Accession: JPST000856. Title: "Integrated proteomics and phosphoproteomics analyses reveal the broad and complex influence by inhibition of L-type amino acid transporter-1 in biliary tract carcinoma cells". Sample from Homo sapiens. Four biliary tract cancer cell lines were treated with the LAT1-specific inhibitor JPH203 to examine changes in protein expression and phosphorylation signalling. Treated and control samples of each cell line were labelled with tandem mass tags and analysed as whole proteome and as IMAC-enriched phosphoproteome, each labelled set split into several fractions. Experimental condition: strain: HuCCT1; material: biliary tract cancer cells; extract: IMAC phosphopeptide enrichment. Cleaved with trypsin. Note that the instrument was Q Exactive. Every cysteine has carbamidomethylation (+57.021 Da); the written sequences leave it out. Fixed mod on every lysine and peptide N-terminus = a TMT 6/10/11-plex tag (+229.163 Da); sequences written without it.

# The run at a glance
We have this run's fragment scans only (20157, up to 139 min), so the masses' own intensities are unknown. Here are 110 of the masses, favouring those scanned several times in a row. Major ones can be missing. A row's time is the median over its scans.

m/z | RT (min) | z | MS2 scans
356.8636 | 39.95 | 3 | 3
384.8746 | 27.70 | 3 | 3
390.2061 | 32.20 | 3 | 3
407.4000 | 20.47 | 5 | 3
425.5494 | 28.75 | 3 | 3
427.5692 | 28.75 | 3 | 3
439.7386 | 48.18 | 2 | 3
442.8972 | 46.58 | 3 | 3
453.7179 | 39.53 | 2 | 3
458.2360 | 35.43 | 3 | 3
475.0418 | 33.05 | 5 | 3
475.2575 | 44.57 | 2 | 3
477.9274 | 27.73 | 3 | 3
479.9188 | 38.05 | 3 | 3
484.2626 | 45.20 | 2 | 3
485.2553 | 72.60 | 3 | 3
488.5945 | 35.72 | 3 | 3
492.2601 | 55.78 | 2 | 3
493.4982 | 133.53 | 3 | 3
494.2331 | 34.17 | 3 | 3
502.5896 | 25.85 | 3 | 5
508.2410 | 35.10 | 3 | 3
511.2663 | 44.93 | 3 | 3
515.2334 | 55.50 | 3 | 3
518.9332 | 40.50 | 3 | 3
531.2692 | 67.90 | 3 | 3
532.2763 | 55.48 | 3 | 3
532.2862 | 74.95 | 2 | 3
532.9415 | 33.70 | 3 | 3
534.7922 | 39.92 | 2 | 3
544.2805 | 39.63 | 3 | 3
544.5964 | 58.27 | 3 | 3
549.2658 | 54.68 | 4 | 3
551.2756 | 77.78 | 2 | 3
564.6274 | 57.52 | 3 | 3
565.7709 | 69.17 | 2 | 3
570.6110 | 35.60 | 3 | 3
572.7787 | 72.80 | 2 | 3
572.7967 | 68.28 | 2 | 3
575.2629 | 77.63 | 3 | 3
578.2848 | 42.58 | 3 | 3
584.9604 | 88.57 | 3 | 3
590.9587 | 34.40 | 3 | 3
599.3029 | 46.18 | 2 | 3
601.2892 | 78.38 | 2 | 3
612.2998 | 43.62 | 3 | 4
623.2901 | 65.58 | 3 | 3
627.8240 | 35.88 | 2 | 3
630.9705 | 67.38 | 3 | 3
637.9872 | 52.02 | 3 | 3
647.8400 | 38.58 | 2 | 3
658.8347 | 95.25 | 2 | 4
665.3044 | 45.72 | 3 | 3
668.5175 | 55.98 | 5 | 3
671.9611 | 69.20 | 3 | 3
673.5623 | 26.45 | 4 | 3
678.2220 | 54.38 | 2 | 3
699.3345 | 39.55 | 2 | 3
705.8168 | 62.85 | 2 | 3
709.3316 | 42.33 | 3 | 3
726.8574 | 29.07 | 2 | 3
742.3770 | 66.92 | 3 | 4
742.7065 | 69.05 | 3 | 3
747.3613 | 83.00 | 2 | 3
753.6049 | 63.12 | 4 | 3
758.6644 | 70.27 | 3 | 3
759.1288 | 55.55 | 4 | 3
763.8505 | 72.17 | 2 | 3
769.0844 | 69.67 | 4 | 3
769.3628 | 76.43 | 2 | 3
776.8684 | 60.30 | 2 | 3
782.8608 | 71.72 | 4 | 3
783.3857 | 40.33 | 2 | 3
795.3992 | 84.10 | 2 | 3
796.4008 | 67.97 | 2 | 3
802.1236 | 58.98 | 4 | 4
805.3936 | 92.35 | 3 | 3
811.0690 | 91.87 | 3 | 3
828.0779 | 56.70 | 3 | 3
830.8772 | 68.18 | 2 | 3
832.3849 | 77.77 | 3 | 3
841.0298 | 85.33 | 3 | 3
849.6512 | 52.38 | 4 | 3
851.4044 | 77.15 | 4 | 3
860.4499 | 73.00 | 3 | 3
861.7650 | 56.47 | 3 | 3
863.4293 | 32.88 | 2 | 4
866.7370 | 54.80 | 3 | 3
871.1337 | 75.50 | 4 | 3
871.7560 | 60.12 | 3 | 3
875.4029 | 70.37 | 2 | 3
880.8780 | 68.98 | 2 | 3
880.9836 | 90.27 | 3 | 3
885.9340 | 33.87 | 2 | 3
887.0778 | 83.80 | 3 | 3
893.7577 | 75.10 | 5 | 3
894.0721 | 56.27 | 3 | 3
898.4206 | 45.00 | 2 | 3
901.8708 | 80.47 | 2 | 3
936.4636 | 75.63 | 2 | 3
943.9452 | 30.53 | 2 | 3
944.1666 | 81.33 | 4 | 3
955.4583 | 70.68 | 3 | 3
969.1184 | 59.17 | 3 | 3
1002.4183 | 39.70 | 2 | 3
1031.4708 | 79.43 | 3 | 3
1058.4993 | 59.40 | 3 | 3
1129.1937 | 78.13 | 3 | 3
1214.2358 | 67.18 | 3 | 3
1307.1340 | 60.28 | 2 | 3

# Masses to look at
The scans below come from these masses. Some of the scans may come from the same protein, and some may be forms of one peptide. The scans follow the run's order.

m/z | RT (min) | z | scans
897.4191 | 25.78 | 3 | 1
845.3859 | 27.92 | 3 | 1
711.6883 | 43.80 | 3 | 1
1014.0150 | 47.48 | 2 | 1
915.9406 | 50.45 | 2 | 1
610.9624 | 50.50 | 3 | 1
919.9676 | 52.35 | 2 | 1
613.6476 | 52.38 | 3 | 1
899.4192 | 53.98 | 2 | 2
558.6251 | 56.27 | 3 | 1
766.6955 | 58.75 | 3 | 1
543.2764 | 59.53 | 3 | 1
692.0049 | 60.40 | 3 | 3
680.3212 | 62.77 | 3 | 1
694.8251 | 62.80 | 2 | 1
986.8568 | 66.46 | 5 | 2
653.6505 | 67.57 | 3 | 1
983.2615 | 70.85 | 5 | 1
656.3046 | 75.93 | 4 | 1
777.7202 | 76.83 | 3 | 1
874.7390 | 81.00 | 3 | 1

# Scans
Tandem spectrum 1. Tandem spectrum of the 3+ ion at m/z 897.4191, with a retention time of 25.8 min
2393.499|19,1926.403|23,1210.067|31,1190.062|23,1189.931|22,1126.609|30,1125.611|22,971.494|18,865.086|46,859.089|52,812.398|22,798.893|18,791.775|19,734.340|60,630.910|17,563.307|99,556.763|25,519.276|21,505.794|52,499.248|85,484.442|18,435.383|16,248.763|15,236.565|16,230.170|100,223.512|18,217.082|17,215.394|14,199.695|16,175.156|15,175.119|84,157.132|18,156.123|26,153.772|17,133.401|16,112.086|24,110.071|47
First choice: GNKHDDGTQS[+79.9663]DSENAGAHRR
Match confidence: moderate
Also possible: GNKHDDGT[+79.9663]QSDSENAGAHRR [very weak]
Localization is not certain.
Source protein: Centrosomal protein of 170 kDa (CEP170, Q5SW79)
Fragment assignments, taking the likeliest candidate:
cleaved tag: 230.17
b6^2+: 563.31
y9^2+: 499.25
y1: 175.12
y14-98^2+: 734.34
b5^2+: 505.79
Imm-H: 110.07
b6 M+1: 1126.61
y10^2+: 556.76
Imm-R-17: 112.09
b6: 1125.61
SE internal: 217.08

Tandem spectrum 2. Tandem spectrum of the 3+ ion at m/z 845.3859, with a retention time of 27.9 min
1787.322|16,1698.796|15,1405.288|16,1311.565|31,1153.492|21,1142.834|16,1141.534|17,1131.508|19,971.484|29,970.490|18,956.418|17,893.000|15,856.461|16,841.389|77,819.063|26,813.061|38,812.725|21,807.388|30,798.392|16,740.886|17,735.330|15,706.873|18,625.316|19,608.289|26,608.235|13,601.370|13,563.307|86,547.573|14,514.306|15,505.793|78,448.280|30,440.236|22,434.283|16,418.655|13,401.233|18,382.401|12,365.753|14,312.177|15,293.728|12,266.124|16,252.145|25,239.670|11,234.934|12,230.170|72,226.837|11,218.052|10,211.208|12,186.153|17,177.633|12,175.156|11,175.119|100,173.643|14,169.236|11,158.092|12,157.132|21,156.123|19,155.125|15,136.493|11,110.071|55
First choice: GNKHDDGTQS[+79.9663]DSENAGAHR
Match confidence: strong
Also possible: GNKHDDGT[+79.9663]QSDSENAGAHR [very weak]
Localization is not certain.
Source protein: Centrosomal protein of 170 kDa (CEP170, Q5SW79)
Fragment assignments, taking the likeliest candidate:
y1: 175.12
b6^2+: 563.31
b5^2+: 505.79
y8: 841.39
cleaved tag: 230.17
Imm-H: 110.07
parent-98^3+ M+1: 813.06
y13-98: 1311.57
b4^2+: 448.28
y6-17: 608.29
y4: 440.24
parent-98^3+: 812.73
y11-98: 1153.49
y6: 625.32
b2: 401.23
y9: 956.42
b10-98^2+: 740.89
b11-98^2+: 798.39
GAH internal: 266.12
y2: 312.18
y1-17: 158.09

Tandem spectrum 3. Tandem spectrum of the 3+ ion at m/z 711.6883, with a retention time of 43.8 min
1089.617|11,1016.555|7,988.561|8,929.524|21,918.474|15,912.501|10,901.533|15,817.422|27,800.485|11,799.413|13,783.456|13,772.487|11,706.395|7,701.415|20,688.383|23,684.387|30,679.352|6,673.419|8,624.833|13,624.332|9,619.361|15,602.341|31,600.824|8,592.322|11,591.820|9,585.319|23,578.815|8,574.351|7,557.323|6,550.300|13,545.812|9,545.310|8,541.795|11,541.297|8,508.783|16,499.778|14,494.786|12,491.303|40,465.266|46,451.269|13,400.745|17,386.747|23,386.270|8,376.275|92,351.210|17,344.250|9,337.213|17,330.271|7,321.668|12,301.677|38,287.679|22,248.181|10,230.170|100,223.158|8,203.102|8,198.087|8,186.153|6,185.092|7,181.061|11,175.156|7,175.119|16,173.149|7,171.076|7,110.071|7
First choice: RSEVVEST[+79.9663]TESQDK
Match confidence: weak
Also possible: RSEVVESTT[+79.9663]ESQDK [very weak]; RSEVVESTTES[+79.9663]QDK [very weak]; RSEVVES[+79.9663]TTESQDK [very weak]
Localization is not certain.
Source protein: Telomere-associated protein RIF1 (RIF1, Q5UIP0)
Fragment assignments, taking the likeliest candidate:
cleaved tag: 230.17
y1: 376.28
b6^2+: 465.27
y2: 491.30
b3^2+: 301.68
b3: 602.34
b4-17: 684.39
y5-18: 817.42
b3-17: 585.32
y4-18: 688.38
b6: 929.52
b4: 701.42
b5^2+: 400.75
b4^2+: 351.21
b7^2+: 508.78
y6-18: 918.47
y3: 619.36
a6: 901.53
b7-18^2+: 499.78
b8-98^2+: 550.30
b5-17: 783.46
b5: 800.49
a5: 772.49
b6-17: 912.50
a7: 988.56
b1: 386.27
b9-98^2+: 600.82
a4: 673.42
b7: 1016.56
y4: 706.40
a3: 574.35

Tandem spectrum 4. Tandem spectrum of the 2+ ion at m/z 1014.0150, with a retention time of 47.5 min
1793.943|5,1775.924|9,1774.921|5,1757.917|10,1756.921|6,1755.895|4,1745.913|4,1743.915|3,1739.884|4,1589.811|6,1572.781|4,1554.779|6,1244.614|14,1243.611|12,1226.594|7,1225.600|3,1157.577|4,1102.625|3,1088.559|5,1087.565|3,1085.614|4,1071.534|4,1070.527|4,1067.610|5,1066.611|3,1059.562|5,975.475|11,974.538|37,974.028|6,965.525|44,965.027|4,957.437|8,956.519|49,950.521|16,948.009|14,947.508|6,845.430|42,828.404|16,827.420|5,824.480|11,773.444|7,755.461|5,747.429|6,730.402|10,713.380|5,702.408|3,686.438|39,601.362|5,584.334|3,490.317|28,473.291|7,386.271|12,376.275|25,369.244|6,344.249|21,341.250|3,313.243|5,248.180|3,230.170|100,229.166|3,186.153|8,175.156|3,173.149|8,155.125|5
First choice: RSQEDEISS[+79.9663]PVNK
Match confidence: strong
Also possible: none
Source protein: Telomere-associated protein RIF1 (RIF1, Q5UIP0)
Fragment assignments:
cleaved tag: 230.17
b5: 845.43
y4: 686.44
y2: 490.32
y1: 376.28
b5-17: 828.40
b9-98 M+1: 1244.61
b1: 386.27
b9-98: 1243.61
b4: 730.40
b6-17: 957.44
y2-17: 473.29
y5-98: 755.46
b5-18: 827.42
a7: 1059.56
b3: 601.36
b4-17: 713.38
b7-17 M+1: 1071.53
b7-17: 1070.53
parent-98^2+: 965.03
b3-17: 584.33
a4: 702.41
b7: 1087.57

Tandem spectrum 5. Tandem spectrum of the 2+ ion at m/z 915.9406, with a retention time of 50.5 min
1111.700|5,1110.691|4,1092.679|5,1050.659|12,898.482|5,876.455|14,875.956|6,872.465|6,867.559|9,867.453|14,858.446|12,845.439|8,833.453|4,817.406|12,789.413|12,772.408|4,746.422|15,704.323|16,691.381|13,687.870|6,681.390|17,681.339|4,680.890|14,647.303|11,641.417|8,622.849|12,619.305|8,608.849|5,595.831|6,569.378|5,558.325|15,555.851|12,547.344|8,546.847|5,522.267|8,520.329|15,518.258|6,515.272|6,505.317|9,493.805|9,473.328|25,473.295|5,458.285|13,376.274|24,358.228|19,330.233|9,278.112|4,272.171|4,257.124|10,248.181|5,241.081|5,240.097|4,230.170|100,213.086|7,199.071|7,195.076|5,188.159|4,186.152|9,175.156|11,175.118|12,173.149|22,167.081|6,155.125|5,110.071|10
First choice: QCEGIT[+79.9663]SPEGSK
Match confidence: moderate
Also possible: QCEGITS[+79.9663]PEGSK [very weak]
Localization is not certain.
Source protein: Protein phosphatase methylesterase 1 (PPME1, Q9Y570)
Fragment assignments, taking the likeliest candidate:
cleaved tag: 230.17
y1: 376.27
b1: 358.23
b4: 704.32
y3: 520.33
y5: 746.42
a5: 789.41
b5: 817.41
b3: 647.30
a1: 330.23
a3: 619.31
b2: 518.26
y6: 833.45

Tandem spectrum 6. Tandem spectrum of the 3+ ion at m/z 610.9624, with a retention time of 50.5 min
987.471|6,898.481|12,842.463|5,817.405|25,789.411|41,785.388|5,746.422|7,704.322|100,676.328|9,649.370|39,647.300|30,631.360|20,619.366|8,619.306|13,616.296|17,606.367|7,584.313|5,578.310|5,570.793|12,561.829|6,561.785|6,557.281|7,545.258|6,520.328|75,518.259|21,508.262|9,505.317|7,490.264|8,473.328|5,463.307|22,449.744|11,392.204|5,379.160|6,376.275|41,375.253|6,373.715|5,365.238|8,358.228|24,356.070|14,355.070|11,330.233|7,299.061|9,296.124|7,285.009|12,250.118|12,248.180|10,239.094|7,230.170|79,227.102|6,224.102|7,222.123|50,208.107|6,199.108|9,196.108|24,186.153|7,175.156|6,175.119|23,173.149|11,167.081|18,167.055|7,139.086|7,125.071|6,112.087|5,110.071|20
First choice: QCEGITS[+79.9663]PEGSK
Match confidence: moderate
Also possible: QCEGIT[+79.9663]SPEGSK [very weak]
Localization is not certain.
Source protein: Protein phosphatase methylesterase 1 (PPME1, Q9Y570)
Fragment assignments, taking the likeliest candidate:
b4: 704.32
cleaved tag: 230.17
y3: 520.33
a5: 789.41
y1: 376.28
y4: 649.37
b3: 647.30
b5: 817.41
b1: 358.23
y2: 463.31
b2: 518.26
y4-18: 631.36
a3: 619.31
a4: 676.33
PE-28 internal: 199.11
a2: 490.26
a1: 330.23
y5: 746.42
PE internal: 227.10
b7-98: 987.47
y5^2+: 373.72

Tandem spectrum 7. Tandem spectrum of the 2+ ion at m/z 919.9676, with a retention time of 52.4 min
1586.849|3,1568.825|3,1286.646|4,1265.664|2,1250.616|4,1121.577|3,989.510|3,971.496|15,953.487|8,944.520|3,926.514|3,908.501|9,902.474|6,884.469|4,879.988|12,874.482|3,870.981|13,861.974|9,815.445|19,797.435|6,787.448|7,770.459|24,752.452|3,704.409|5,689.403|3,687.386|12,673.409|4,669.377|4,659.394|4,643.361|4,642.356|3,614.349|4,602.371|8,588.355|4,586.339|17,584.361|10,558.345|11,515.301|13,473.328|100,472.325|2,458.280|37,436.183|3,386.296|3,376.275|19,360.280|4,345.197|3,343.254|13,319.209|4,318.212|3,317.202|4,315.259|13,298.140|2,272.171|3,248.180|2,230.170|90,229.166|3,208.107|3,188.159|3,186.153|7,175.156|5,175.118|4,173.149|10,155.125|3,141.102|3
First choice: IDGATQSS[+79.9663]PAEPK
Match confidence: very strong
Also possible: none
Source protein: Leucine-rich repeat flightless-interacting protein 1 (LRRFIP1, Q32MZ4)
Fragment assignments:
y2: 473.33
cleaved tag: 230.17
b2: 458.28
y5: 770.46
b6: 815.45
y1: 376.28
b4: 586.34
b8-98: 971.50
parent-98^2+: 870.98
b1: 343.25
a1: 315.26
b3: 515.30
b5: 687.39
a4: 558.35
y3-18: 584.36
y3: 602.37
a6: 787.45
b6-18: 797.44
b7: 902.47
a5: 659.39
b5-18: 669.38
y4: 673.41
b7-18: 884.47
y5-18: 752.45
y7-98: 926.51
a7: 874.48
PAE internal: 298.14

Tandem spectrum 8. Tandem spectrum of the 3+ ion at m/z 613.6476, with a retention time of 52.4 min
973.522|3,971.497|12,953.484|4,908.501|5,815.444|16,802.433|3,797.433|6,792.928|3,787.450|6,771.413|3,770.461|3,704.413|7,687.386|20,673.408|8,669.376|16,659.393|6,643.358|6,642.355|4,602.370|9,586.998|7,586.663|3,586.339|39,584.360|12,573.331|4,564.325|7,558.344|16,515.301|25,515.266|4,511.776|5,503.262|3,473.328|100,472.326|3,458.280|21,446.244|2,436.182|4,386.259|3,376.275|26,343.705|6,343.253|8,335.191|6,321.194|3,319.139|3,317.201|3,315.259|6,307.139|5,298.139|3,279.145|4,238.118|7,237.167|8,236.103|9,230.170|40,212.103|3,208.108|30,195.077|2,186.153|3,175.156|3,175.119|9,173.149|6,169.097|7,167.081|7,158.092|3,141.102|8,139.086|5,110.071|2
Same neutral mass as scan 7, at another charge and at about the same time. The peaks in common include that scan's b4, b5, b6, y1, y2, y3, y4 and y5.
First choice: IDGATQSS[+79.9663]PAEPK
Match confidence: moderate
Also possible: IDGATQS[+79.9663]SPAEPK [very weak]
Localization is not certain.
Source protein: Leucine-rich repeat flightless-interacting protein 1 (LRRFIP1, Q32MZ4)
Fragment assignments, taking the likeliest candidate:
y2: 473.33
cleaved tag: 230.17
b4: 586.34
y1: 376.28
b3: 515.30
b2: 458.28
b5: 687.39
a4: 558.34
b6: 815.44
b5-18: 669.38
y3-18: 584.36
b8-98: 971.50
y3: 602.37
PA-28 internal: 141.10
y4: 673.41
b1: 343.25
y2^2+: 237.17
PA internal: 169.10
a5: 659.39
a6: 787.45
b6-18: 797.43
a1: 315.26
PAE internal: 298.14
y5: 770.46

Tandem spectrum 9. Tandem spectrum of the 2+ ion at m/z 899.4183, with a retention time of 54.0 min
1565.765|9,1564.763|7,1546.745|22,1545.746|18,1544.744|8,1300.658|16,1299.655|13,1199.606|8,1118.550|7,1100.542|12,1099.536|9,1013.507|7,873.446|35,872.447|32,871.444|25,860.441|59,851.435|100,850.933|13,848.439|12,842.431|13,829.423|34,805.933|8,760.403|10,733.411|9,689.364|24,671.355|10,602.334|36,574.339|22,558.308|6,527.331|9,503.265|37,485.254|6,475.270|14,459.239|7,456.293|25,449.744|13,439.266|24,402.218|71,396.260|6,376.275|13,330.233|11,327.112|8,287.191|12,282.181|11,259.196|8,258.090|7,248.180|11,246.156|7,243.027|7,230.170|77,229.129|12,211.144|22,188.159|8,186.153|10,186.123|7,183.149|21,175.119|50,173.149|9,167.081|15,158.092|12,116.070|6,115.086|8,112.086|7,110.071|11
First choice: GDTVSAS[+79.9663]PCSAPLAR
Match confidence: strong
Also possible: none
Source protein: Superkiller complex protein 2 (SKIC2, Q15477)
Fragment assignments:
cleaved tag: 230.17
b2: 402.22
y1: 175.12
b3: 503.27
b4: 602.33
b7-98: 829.42
y4: 456.29
y8: 871.44
y4-17: 439.27
b5: 689.36
a4: 574.34
a3: 475.27
y1-17: 158.09
b1: 287.19
y2-17: 229.13
APL internal: 282.18
b5-18: 671.36
b6: 760.40
y5: 527.33
a1: 259.20
Imm-R-17: 112.09
y2: 246.16
b3-18: 485.25

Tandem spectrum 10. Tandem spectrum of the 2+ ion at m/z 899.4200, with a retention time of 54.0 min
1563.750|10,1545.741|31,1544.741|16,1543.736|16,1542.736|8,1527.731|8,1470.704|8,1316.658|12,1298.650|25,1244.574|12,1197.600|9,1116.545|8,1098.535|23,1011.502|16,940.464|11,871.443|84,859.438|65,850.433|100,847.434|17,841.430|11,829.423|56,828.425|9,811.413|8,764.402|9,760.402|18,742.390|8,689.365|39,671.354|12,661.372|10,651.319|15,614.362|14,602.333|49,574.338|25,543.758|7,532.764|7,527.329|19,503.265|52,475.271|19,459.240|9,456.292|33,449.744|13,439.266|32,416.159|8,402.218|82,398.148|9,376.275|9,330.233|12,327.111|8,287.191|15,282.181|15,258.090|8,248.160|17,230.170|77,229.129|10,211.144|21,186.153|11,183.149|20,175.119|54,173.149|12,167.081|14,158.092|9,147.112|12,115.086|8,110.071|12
The same precursor as scan 9 and at about the same time. Recurring here: scan 9's b3, b4, b5, b6, y1, y4, y5 and y8.
First choice: GDTVSAS[+79.9663]PCSAPLAR
Match confidence: very strong
Also possible: none
Source protein: Superkiller complex protein 2 (SKIC2, Q15477)
Fragment assignments:
parent-98^2+: 850.43
y8: 871.44
b2: 402.22
cleaved tag: 230.17
b7-98: 829.42
y1: 175.12
b3: 503.27
b4: 602.33
b5: 689.37
y4: 456.29
y4-17: 439.27
y13-98: 1298.65
a4: 574.34
y11-98: 1098.54
PL internal: 211.14
PL-28 internal: 183.15
y5: 527.33
a3: 475.27
b6: 760.40
y10-98: 1011.50
b1: 287.19
APL internal: 282.18
y6: 614.36
b5-18: 671.35
b11-98: 1244.57
y9-98: 940.46
y2-17: 229.13
a5: 661.37
y12-98: 1197.60
y1-17: 158.09
PCSA internal: 416.16
PC internal: 258.09
b6-18: 742.39

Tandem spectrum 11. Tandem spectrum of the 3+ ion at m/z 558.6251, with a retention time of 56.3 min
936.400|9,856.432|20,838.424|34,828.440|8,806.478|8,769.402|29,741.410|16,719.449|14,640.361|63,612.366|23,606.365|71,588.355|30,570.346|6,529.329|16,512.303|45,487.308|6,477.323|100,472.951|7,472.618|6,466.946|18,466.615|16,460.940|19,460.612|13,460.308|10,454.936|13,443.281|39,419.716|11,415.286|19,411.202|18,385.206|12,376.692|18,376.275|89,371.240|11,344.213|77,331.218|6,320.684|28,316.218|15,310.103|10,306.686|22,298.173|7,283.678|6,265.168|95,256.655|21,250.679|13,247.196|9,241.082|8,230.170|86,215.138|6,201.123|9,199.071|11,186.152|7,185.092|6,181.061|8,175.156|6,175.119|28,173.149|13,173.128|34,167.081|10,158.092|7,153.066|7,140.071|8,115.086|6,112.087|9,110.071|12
First choice: NVS[+79.9663]QESLETK picked at isotope +1
Match confidence: very strong
Also possible: none
Source protein: Telomere-associated protein RIF1 (RIF1, Q5UIP0)
Fragment assignments:
y2: 477.32
y1: 376.28
cleaved tag: 230.17
b1: 344.21
y3: 606.37
b4-98: 640.36
b3-98: 512.30
b2: 443.28
SL-28 internal: 173.13
y3-18: 588.36
b5-98: 769.40
b6-98: 856.43
a2: 415.29
a1: 316.22
y4: 719.45
SL internal: 201.12
b6-18: 936.40
y5: 806.48

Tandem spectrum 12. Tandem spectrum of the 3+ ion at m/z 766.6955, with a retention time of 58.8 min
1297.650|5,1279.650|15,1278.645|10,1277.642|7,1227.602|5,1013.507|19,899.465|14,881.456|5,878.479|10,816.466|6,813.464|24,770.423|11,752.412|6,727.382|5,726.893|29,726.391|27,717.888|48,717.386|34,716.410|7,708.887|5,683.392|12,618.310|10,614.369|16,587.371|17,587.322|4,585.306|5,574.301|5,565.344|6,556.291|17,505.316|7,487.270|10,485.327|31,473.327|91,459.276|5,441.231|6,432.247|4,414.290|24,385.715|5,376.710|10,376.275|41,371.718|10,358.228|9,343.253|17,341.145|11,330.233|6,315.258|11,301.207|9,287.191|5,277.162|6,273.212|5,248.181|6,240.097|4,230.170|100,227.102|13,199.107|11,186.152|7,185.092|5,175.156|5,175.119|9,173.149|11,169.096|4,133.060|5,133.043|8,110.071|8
First choice: IAAES[+79.9663]SENVDCPENPK
Match confidence: moderate
Also possible: IAAESS[+79.9663]ENVDCPENPK [very weak]
Localization is not certain.
Source protein: Leucine-rich repeat flightless-interacting protein 1 (LRRFIP1, Q32MZ4)
Fragment assignments, taking the likeliest candidate:
cleaved tag: 230.17
y2: 473.33
y1: 376.28
b3: 485.33
y5: 813.46
b2: 414.29
b8-98: 1013.51
b1: 343.25
y3: 587.37
b4: 614.37
b7-98: 899.47
b5-98: 683.39
PEN internal: 341.15
a1: 315.26
b6-98: 770.42
Imm-C(cam): 133.04
y4: 716.41
b10-98: 1227.60

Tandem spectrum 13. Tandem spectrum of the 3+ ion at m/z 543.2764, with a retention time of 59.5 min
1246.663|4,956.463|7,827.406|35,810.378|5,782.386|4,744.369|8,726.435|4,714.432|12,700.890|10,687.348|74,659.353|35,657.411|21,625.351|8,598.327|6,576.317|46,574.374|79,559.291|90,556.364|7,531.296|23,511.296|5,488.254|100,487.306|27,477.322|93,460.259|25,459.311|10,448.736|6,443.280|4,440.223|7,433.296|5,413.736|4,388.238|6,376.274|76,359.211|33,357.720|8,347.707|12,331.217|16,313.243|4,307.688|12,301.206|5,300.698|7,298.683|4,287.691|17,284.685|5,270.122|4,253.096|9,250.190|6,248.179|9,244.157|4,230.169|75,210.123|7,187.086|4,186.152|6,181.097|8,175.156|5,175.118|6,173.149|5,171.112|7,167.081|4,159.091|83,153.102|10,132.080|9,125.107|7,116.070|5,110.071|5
First choice: EEAQWT[+79.9663]PTK
Match confidence: very strong
Also possible: none
Source protein: Centrosomal protein of 170 kDa (CEP170, Q5SW79)
Fragment assignments:
b2: 488.25
y2: 477.32
b3: 559.29
Imm-W: 159.09
y3: 574.37
y1: 376.27
cleaved tag: 230.17
b4: 687.35
a4: 659.35
b1: 359.21
a2: 460.26
a3: 531.30
y4-98: 657.41
y3^2+: 287.69
a1: 331.22
y2-18: 459.31
b6-98: 956.46
y3-18: 556.36

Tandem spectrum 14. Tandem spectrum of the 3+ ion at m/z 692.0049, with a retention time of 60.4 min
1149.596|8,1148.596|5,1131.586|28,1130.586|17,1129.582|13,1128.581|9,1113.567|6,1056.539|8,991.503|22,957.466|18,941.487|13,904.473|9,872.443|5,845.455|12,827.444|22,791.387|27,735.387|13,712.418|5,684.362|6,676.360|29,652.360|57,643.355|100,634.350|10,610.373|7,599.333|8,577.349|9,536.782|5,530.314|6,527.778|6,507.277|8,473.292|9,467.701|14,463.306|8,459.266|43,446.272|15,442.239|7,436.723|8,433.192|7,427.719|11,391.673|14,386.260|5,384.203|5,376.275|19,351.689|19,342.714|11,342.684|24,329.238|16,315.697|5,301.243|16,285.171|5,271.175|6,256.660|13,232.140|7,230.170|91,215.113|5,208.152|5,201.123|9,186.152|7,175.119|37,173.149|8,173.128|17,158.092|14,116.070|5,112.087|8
First choice: RGS[+79.9663]GDTSISIDTEASIR
Match confidence: very strong
Also possible: none
Source protein: Leucine-rich repeat flightless-interacting protein 1 (LRRFIP1, Q32MZ4)
Fragment assignments:
cleaved tag: 230.17
y1: 175.12
y6: 676.36
y7: 791.39
b5-98^2+: 342.68
y9: 991.50
y4: 446.27
b5^2+: 391.67
y1-17: 158.09
b3-98^2+: 256.66
y8: 904.47
b7-98^2+: 436.72
Imm-R-17: 112.09
b6-18^2+: 433.19
y2-17: 271.18
b5-98: 684.36
b4-98^2+: 285.17
b9-98^2+: 536.78
b7-98: 872.44

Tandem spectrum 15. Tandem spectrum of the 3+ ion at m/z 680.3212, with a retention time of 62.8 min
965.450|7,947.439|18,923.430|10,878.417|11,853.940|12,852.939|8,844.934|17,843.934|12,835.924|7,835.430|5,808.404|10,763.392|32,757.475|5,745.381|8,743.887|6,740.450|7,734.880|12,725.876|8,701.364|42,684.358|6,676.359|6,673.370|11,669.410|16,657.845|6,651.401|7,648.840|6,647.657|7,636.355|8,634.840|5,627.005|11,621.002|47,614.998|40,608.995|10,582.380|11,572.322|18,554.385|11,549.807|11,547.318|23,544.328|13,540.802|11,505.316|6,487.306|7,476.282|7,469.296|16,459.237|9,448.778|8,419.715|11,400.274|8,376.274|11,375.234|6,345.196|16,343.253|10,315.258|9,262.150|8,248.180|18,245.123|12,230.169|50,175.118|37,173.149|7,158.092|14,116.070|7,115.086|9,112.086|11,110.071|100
First choice: LGSLS[+79.9663]ARS[+79.9663]DSEATISR
Match confidence: strong
Also possible: LGS[+79.9663]LSARS[+79.9663]DSEATISR [very weak]
Localization is not certain.
Source protein: Centrosomal protein of 170 kDa (CEP170, Q5SW79)
Fragment assignments, taking the likeliest candidate:
cleaved tag: 230.17
y1: 175.12
y7: 763.39
y5: 547.32
y9-98: 947.44
b3-18: 469.30
b5-98: 669.41
y1-17: 158.09
y2-17: 245.12
b4-18: 582.38
y8: 878.42
Imm-R-17: 112.09
b1: 343.25
a1: 315.26
y7-18: 745.38
b7-98^2+: 448.78
b2: 400.27
y2: 262.15
y4: 476.28
b6-98: 740.45
parent-98^3+: 647.66
b3: 487.31
y6: 676.36
y3: 375.23

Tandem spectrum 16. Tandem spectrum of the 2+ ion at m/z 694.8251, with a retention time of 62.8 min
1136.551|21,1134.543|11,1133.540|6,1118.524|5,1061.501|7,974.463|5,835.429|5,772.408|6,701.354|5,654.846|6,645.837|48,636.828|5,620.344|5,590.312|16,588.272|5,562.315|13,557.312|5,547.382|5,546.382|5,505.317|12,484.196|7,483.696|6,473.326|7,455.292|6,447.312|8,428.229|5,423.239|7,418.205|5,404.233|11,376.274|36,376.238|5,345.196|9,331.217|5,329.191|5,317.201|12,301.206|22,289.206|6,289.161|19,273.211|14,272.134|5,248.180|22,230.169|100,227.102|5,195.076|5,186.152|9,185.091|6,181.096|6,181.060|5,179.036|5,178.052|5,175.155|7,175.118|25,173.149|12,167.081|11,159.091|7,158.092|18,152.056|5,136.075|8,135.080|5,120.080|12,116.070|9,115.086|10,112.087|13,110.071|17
First choice: SSWLS[+79.9663]TEGGR
Match confidence: moderate
Also possible: SSWLST[+79.9663]EGGR [very weak]
Localization is not certain.
Source protein: Rab11 family-interacting protein 5 (RAB11FIP5, Q9BXF6)
Fragment assignments, taking the likeliest candidate:
cleaved tag: 230.17
parent-98^2+: 645.84
y1: 175.12
y3: 289.16
y1-17: 158.09
b3: 590.31
Imm-R-17: 112.09
a3: 562.32
b1: 317.20
b2: 404.23
Imm-W: 159.09
a1: 289.21
a2: 376.24
y6-98: 588.27
y3-17: 272.13
y4: 418.21
y7-98: 701.35
y9-98: 974.46

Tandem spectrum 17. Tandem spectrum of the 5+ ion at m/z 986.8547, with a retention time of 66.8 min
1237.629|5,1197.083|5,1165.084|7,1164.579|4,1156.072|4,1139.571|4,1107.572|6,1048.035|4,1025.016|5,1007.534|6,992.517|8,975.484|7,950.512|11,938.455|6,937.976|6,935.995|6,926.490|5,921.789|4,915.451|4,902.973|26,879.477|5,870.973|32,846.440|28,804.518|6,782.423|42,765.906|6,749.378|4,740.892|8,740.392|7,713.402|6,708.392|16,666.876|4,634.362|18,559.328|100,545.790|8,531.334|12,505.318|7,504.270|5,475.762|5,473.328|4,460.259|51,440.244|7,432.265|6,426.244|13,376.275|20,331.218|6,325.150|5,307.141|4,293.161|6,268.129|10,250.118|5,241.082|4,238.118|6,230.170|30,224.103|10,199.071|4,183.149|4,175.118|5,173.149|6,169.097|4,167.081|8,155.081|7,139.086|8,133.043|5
First choice: TEVPGS[+79.9663]PAGTEGNCQEATGPSTVDTQN[+0.9840]EPLDM[+15.9949]KEPDEEK picked at isotope +1
Match confidence: weak
Also possible: TEVPGS[+79.9663]PAGTEGNCQEATGPSTVDTQNEPLDM[+15.9949]KEPDEEK picked at isotope +2 [very weak]; TEVPGS[+79.9663]PAGTEGNCQEATGPSTVDTQ[+0.9840]NEPLDM[+15.9949]KEPDEEK picked at isotope +1 [very weak]; TEVPGS[+79.9663]PAGTEGN[+0.9840]CQEATGPSTVDTQNEPLDM[+15.9949]KEPDEEK picked at isotope +1 [very weak]
The extra dalton could be deamidation or an isotope peak.
Source protein: Leucine-rich repeat flightless-interacting protein 1 (LRRFIP1, Q32MZ4)
Fragment assignments, taking the likeliest candidate:
b3: 559.33
b2: 460.26
b6-98: 782.42
y11-64^2+: 870.97
cleaved tag: 230.17
y5: 846.44
y11^2+: 902.97
y1: 376.28
y3: 634.36
y8-64^2+: 708.39
a3: 531.33
b8-98: 950.51
y8^2+ M+1: 740.89
y2: 505.32
PG internal: 155.08
y8^2+: 740.39
y6: 975.48
a2: 432.27
b9-98: 1007.53
b1: 331.22
b5: 713.40
y13^2+: 1025.02
b11-98: 1237.63
y16^2+: 1197.08
b7-98: 879.48
Imm-C(cam): 133.04
y7^2+: 666.88
y15^2+: 1139.57
PA internal: 169.10

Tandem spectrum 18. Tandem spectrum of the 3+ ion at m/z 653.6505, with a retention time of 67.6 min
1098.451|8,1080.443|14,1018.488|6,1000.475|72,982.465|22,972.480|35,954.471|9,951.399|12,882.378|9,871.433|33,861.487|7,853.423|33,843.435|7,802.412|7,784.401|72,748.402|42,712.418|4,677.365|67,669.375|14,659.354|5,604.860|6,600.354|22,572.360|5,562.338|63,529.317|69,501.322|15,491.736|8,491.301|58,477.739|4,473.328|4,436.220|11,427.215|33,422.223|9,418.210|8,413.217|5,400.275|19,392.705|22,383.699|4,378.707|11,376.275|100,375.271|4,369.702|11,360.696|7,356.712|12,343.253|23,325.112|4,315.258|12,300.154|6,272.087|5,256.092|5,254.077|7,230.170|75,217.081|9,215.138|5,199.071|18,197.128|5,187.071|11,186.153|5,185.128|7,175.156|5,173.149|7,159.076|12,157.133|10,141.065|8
First choice: LGEAS[+79.9663]DSELADADK
Match confidence: very strong
Also possible: none
Source protein: Centrosomal protein of 170 kDa (CEP170, Q5SW79)
Fragment assignments:
y1: 376.28
cleaved tag: 230.17
b8-98: 1000.48
b6-98: 784.40
b3: 529.32
y4: 677.37
y3: 562.34
y2: 491.30
y5: 748.40
b7-98: 871.43
b1: 343.25
b4: 600.35
b2: 400.28
SE-18 internal: 199.07
a3: 501.32
b8-18: 1080.44
b5-98: 669.38
GE-28 internal: 159.08
b7-18: 951.40
a1: 315.26
GE internal: 187.07
LA-28 internal: 157.13
b6: 882.38
SE internal: 217.08
b8: 1098.45
y6: 861.49
LA internal: 185.13
LAD internal: 300.15
y4-18: 659.35
a4: 572.36

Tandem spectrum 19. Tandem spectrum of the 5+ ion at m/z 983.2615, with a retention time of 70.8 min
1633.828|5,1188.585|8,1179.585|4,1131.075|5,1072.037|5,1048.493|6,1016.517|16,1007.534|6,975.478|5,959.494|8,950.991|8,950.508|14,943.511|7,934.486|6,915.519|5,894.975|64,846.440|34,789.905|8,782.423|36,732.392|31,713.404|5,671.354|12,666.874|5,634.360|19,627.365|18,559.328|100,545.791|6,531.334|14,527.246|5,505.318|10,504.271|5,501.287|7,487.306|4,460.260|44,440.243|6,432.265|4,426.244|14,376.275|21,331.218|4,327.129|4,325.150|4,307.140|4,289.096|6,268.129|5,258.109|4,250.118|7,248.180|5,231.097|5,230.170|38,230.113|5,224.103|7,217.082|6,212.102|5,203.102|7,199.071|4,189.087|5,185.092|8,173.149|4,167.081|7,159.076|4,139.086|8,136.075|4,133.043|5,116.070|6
First choice: TEVPGS[+79.9663]PAGTEGNCQEATGPSTVDTQNEPLDMKEPDEEK
Match confidence: very strong
Also possible: none
Source protein: Leucine-rich repeat flightless-interacting protein 1 (LRRFIP1, Q32MZ4)
Fragment assignments:
b3: 559.33
y11^2+: 894.98
b2: 460.26
cleaved tag: 230.17
b6-98: 782.42
y5: 846.44
y8^2+: 732.39
y1: 376.28
y3: 634.36
y13^2+: 1016.52
b8-98: 950.51
a3: 531.33
y2: 505.32
y9^2+: 789.91
PS internal: 185.09
y16^2+: 1188.59
y12-17^2+: 950.99
y12^2+: 959.49
PS-18 internal: 167.08
TE-28 internal: 203.10
PLDMKE internal: 943.51
b9-98: 1007.53
DT internal: 217.08
b8: 1048.49
CQ internal: 289.10
y7^2+: 666.87
TQ-18 internal: 212.10
y15^2+: 1131.08
b5: 713.40
y14-17^2+: 1072.04
TE internal: 231.10
Imm-C(cam): 133.04
TQ internal: 230.11
ST internal: 189.09
y6: 975.48
a2: 432.27
b1: 331.22
DT-18 internal: 199.07
y16-18^2+: 1179.59
y2-18: 487.31
GT internal: 159.08
QE internal: 258.11

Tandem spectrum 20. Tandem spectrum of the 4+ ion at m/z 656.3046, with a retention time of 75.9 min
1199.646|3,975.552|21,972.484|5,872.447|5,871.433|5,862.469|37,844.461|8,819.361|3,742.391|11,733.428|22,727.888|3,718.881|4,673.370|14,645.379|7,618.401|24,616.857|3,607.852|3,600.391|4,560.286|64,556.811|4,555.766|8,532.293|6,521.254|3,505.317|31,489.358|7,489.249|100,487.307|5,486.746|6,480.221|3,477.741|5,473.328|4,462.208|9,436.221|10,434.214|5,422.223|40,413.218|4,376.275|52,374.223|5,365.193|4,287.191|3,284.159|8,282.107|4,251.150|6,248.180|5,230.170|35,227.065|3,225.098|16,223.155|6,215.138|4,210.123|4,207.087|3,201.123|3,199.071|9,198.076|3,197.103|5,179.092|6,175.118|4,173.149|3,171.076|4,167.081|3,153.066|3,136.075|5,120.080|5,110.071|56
First choice: GSDALS[+79.9663]ETSS[+79.9663]VSHIEDLEK
Match confidence: weak
Also possible: GSDALS[+79.9663]ETS[+79.9663]SVSHIEDLEK [weak]; GSDALS[+79.9663]ETSSVS[+79.9663]HIEDLEK [very weak]
Localization is not certain.
Source protein: Pyridoxal-dependent decarboxylase domain-containing protein 1 (PDXDC1, Q6P996)
Fragment assignments, taking the likeliest candidate:
b3: 489.25
b4: 560.29
Imm-H: 110.07
y1: 376.28
y5: 862.47
cleaved tag: 230.17
y2: 505.32
y3: 618.40
y4: 733.43
y6: 975.55
SH internal: 225.10
b5: 673.37
b6-98: 742.39
y5-18: 844.46
a5: 645.38
HI-28 internal: 223.16
a4: 532.29
HI internal: 251.15
b7-98: 871.43
y2-18: 487.31
SH-28 internal: 197.10
b2: 374.22
b8-98: 972.48
y3-18: 600.39
y7^2+: 556.81
y8: 1199.65
b1: 287.19
SH-18 internal: 207.09
y11-98^2+: 727.89

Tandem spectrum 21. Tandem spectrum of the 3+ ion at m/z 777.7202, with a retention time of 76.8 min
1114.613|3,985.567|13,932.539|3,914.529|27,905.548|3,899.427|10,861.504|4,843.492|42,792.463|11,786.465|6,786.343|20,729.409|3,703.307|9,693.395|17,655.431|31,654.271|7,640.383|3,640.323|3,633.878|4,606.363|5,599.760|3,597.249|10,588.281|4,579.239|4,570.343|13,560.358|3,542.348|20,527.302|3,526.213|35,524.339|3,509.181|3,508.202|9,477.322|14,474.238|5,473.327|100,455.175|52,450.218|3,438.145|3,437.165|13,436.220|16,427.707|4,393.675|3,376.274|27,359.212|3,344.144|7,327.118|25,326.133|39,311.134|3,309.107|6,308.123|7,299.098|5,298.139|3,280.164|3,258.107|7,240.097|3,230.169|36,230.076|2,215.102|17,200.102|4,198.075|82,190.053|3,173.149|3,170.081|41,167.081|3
First choice: EDNDT[+79.9663]INDSLIVSETK
Match confidence: strong
Also possible: none
Source protein: Telomere-associated protein RIF1 (RIF1, Q5UIP0)
Fragment assignments:
cleaved tag: 230.17
y1: 376.27
b5-98: 786.34
y4: 693.40
y2: 477.32
y5: 792.46
b6-98: 899.43
b4: 703.31
b2: 474.24
y3: 606.36
b3: 588.28
b1: 359.21
y6: 905.55

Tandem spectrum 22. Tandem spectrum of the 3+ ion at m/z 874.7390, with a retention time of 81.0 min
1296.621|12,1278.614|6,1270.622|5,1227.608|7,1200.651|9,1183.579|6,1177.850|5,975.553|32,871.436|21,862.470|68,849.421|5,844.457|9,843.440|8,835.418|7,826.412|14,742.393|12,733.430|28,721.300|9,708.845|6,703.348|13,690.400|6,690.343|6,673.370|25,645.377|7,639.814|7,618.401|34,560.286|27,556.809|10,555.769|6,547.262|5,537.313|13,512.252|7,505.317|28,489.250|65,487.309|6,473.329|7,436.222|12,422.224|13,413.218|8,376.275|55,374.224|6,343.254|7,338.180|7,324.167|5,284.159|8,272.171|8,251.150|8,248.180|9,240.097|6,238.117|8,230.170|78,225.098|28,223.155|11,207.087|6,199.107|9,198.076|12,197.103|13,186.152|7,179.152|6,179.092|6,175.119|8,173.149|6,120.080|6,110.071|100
First choice: GSDALS[+79.9663]ETS[+79.9663]SVSHIEDLEK
Match confidence: very weak
Also possible: GSDALS[+79.9663]ETSS[+79.9663]VSHIEDLEK [very weak]; GSDALS[+79.9663]ETSSVS[+79.9663]HIEDLEK [very weak]; GSDALS[+79.9663]ET[+79.9663]SSVSHIEDLEK [very weak]
Localization is not certain.
Source protein: Pyridoxal-dependent decarboxylase domain-containing protein 1 (PDXDC1, Q6P996)
Fragment assignments, taking the likeliest candidate:
Imm-H: 110.07
cleaved tag: 230.17
y5: 862.47
b3: 489.25
y1: 376.28
y3: 618.40
y6: 975.55
SH internal: 225.10
y4: 733.43
y2: 505.32
b4: 560.29
b5: 673.37
b7-98: 871.44
SH-28 internal: 197.10
b6-98: 742.39
HI-28 internal: 223.16
y7^2+: 556.81
y5-18: 844.46
HI internal: 251.15
a5: 645.38
SHI internal: 338.18
SH-18 internal: 207.09
y2-18: 487.31
b2: 374.22
VSH internal: 324.17

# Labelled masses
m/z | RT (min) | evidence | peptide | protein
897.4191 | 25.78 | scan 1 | GNKHDDGTQS[+79.9663]DSENAGAHRR (site uncertain) | CEP170
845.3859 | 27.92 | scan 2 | GNKHDDGTQS[+79.9663]DSENAGAHR (site uncertain) | CEP170
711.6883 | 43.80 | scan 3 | RSEVVEST[+79.9663]TESQDK (site uncertain) | RIF1
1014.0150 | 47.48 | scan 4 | RSQEDEISS[+79.9663]PVNK | RIF1
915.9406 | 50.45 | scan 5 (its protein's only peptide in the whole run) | QCEGIT[+79.9663]SPEGSK (site uncertain) | PPME1 (rests on one peptide)
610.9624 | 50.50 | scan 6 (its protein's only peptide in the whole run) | QCEGITS[+79.9663]PEGSK (site uncertain) | PPME1 (rests on one peptide)
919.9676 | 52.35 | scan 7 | IDGATQSS[+79.9663]PAEPK | LRRFIP1
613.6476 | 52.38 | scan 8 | IDGATQSS[+79.9663]PAEPK (site uncertain) | LRRFIP1
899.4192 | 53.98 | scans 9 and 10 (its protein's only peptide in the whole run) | GDTVSAS[+79.9663]PCSAPLAR | SKIC2 (rests on one peptide)
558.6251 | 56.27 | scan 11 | NVS[+79.9663]QESLETK picked at isotope +1 | RIF1
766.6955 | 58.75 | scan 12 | IAAES[+79.9663]SENVDCPENPK (site uncertain) | LRRFIP1
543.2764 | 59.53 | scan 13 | EEAQWT[+79.9663]PTK | CEP170
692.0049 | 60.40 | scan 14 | RGS[+79.9663]GDTSISIDTEASIR | LRRFIP1
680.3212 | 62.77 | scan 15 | LGSLS[+79.9663]ARS[+79.9663]DSEATISR (site uncertain) | CEP170
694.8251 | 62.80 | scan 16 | SSWLS[+79.9663]TEGGR (site uncertain) | RAB11FIP5
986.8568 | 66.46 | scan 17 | TEVPGS[+79.9663]PAGTEGNCQEATGPSTVDTQN[+0.9840]EPLDM[+15.9949]KEPDEEK picked at isotope +1 (uncertain) | LRRFIP1
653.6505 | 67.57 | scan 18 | LGEAS[+79.9663]DSELADADK | CEP170
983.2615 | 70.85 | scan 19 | TEVPGS[+79.9663]PAGTEGNCQEATGPSTVDTQNEPLDMKEPDEEK | LRRFIP1
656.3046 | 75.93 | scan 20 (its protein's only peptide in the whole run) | GSDALS[+79.9663]ETSS[+79.9663]VSHIEDLEK (site uncertain) | PDXDC1 (rests on one peptide)
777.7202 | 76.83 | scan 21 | EDNDT[+79.9663]INDSLIVSETK | RIF1
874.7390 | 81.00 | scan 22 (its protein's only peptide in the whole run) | GSDALS[+79.9663]ETS[+79.9663]SVSHIEDLEK (site uncertain) | PDXDC1 (rests on one peptide)

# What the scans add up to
- Scans 1, 2, 13, 15 and 18: 5 peptides of Centrosomal protein of 170 kDa (CEP170, Q5SW79). These scans cover residues 370-389, 755-763, 1108-1121 and 1158-1173 of its 1584 residues.
- Scans 3, 4, 11 and 21: 4 peptides of Telomere-associated protein RIF1 (RIF1, Q5UIP0). These scans cover residues 1421-1434, 1802-1817, 1871-1880 and 2188-2200 of its 2472 residues.
- Scans 7, 8, 12, 14, 17 and 19: 4 peptides of Leucine-rich repeat flightless-interacting protein 1 (LRRFIP1, Q32MZ4). These scans cover residues 118-134, 516-554, 634-649 and 707-719 of its 808 residues.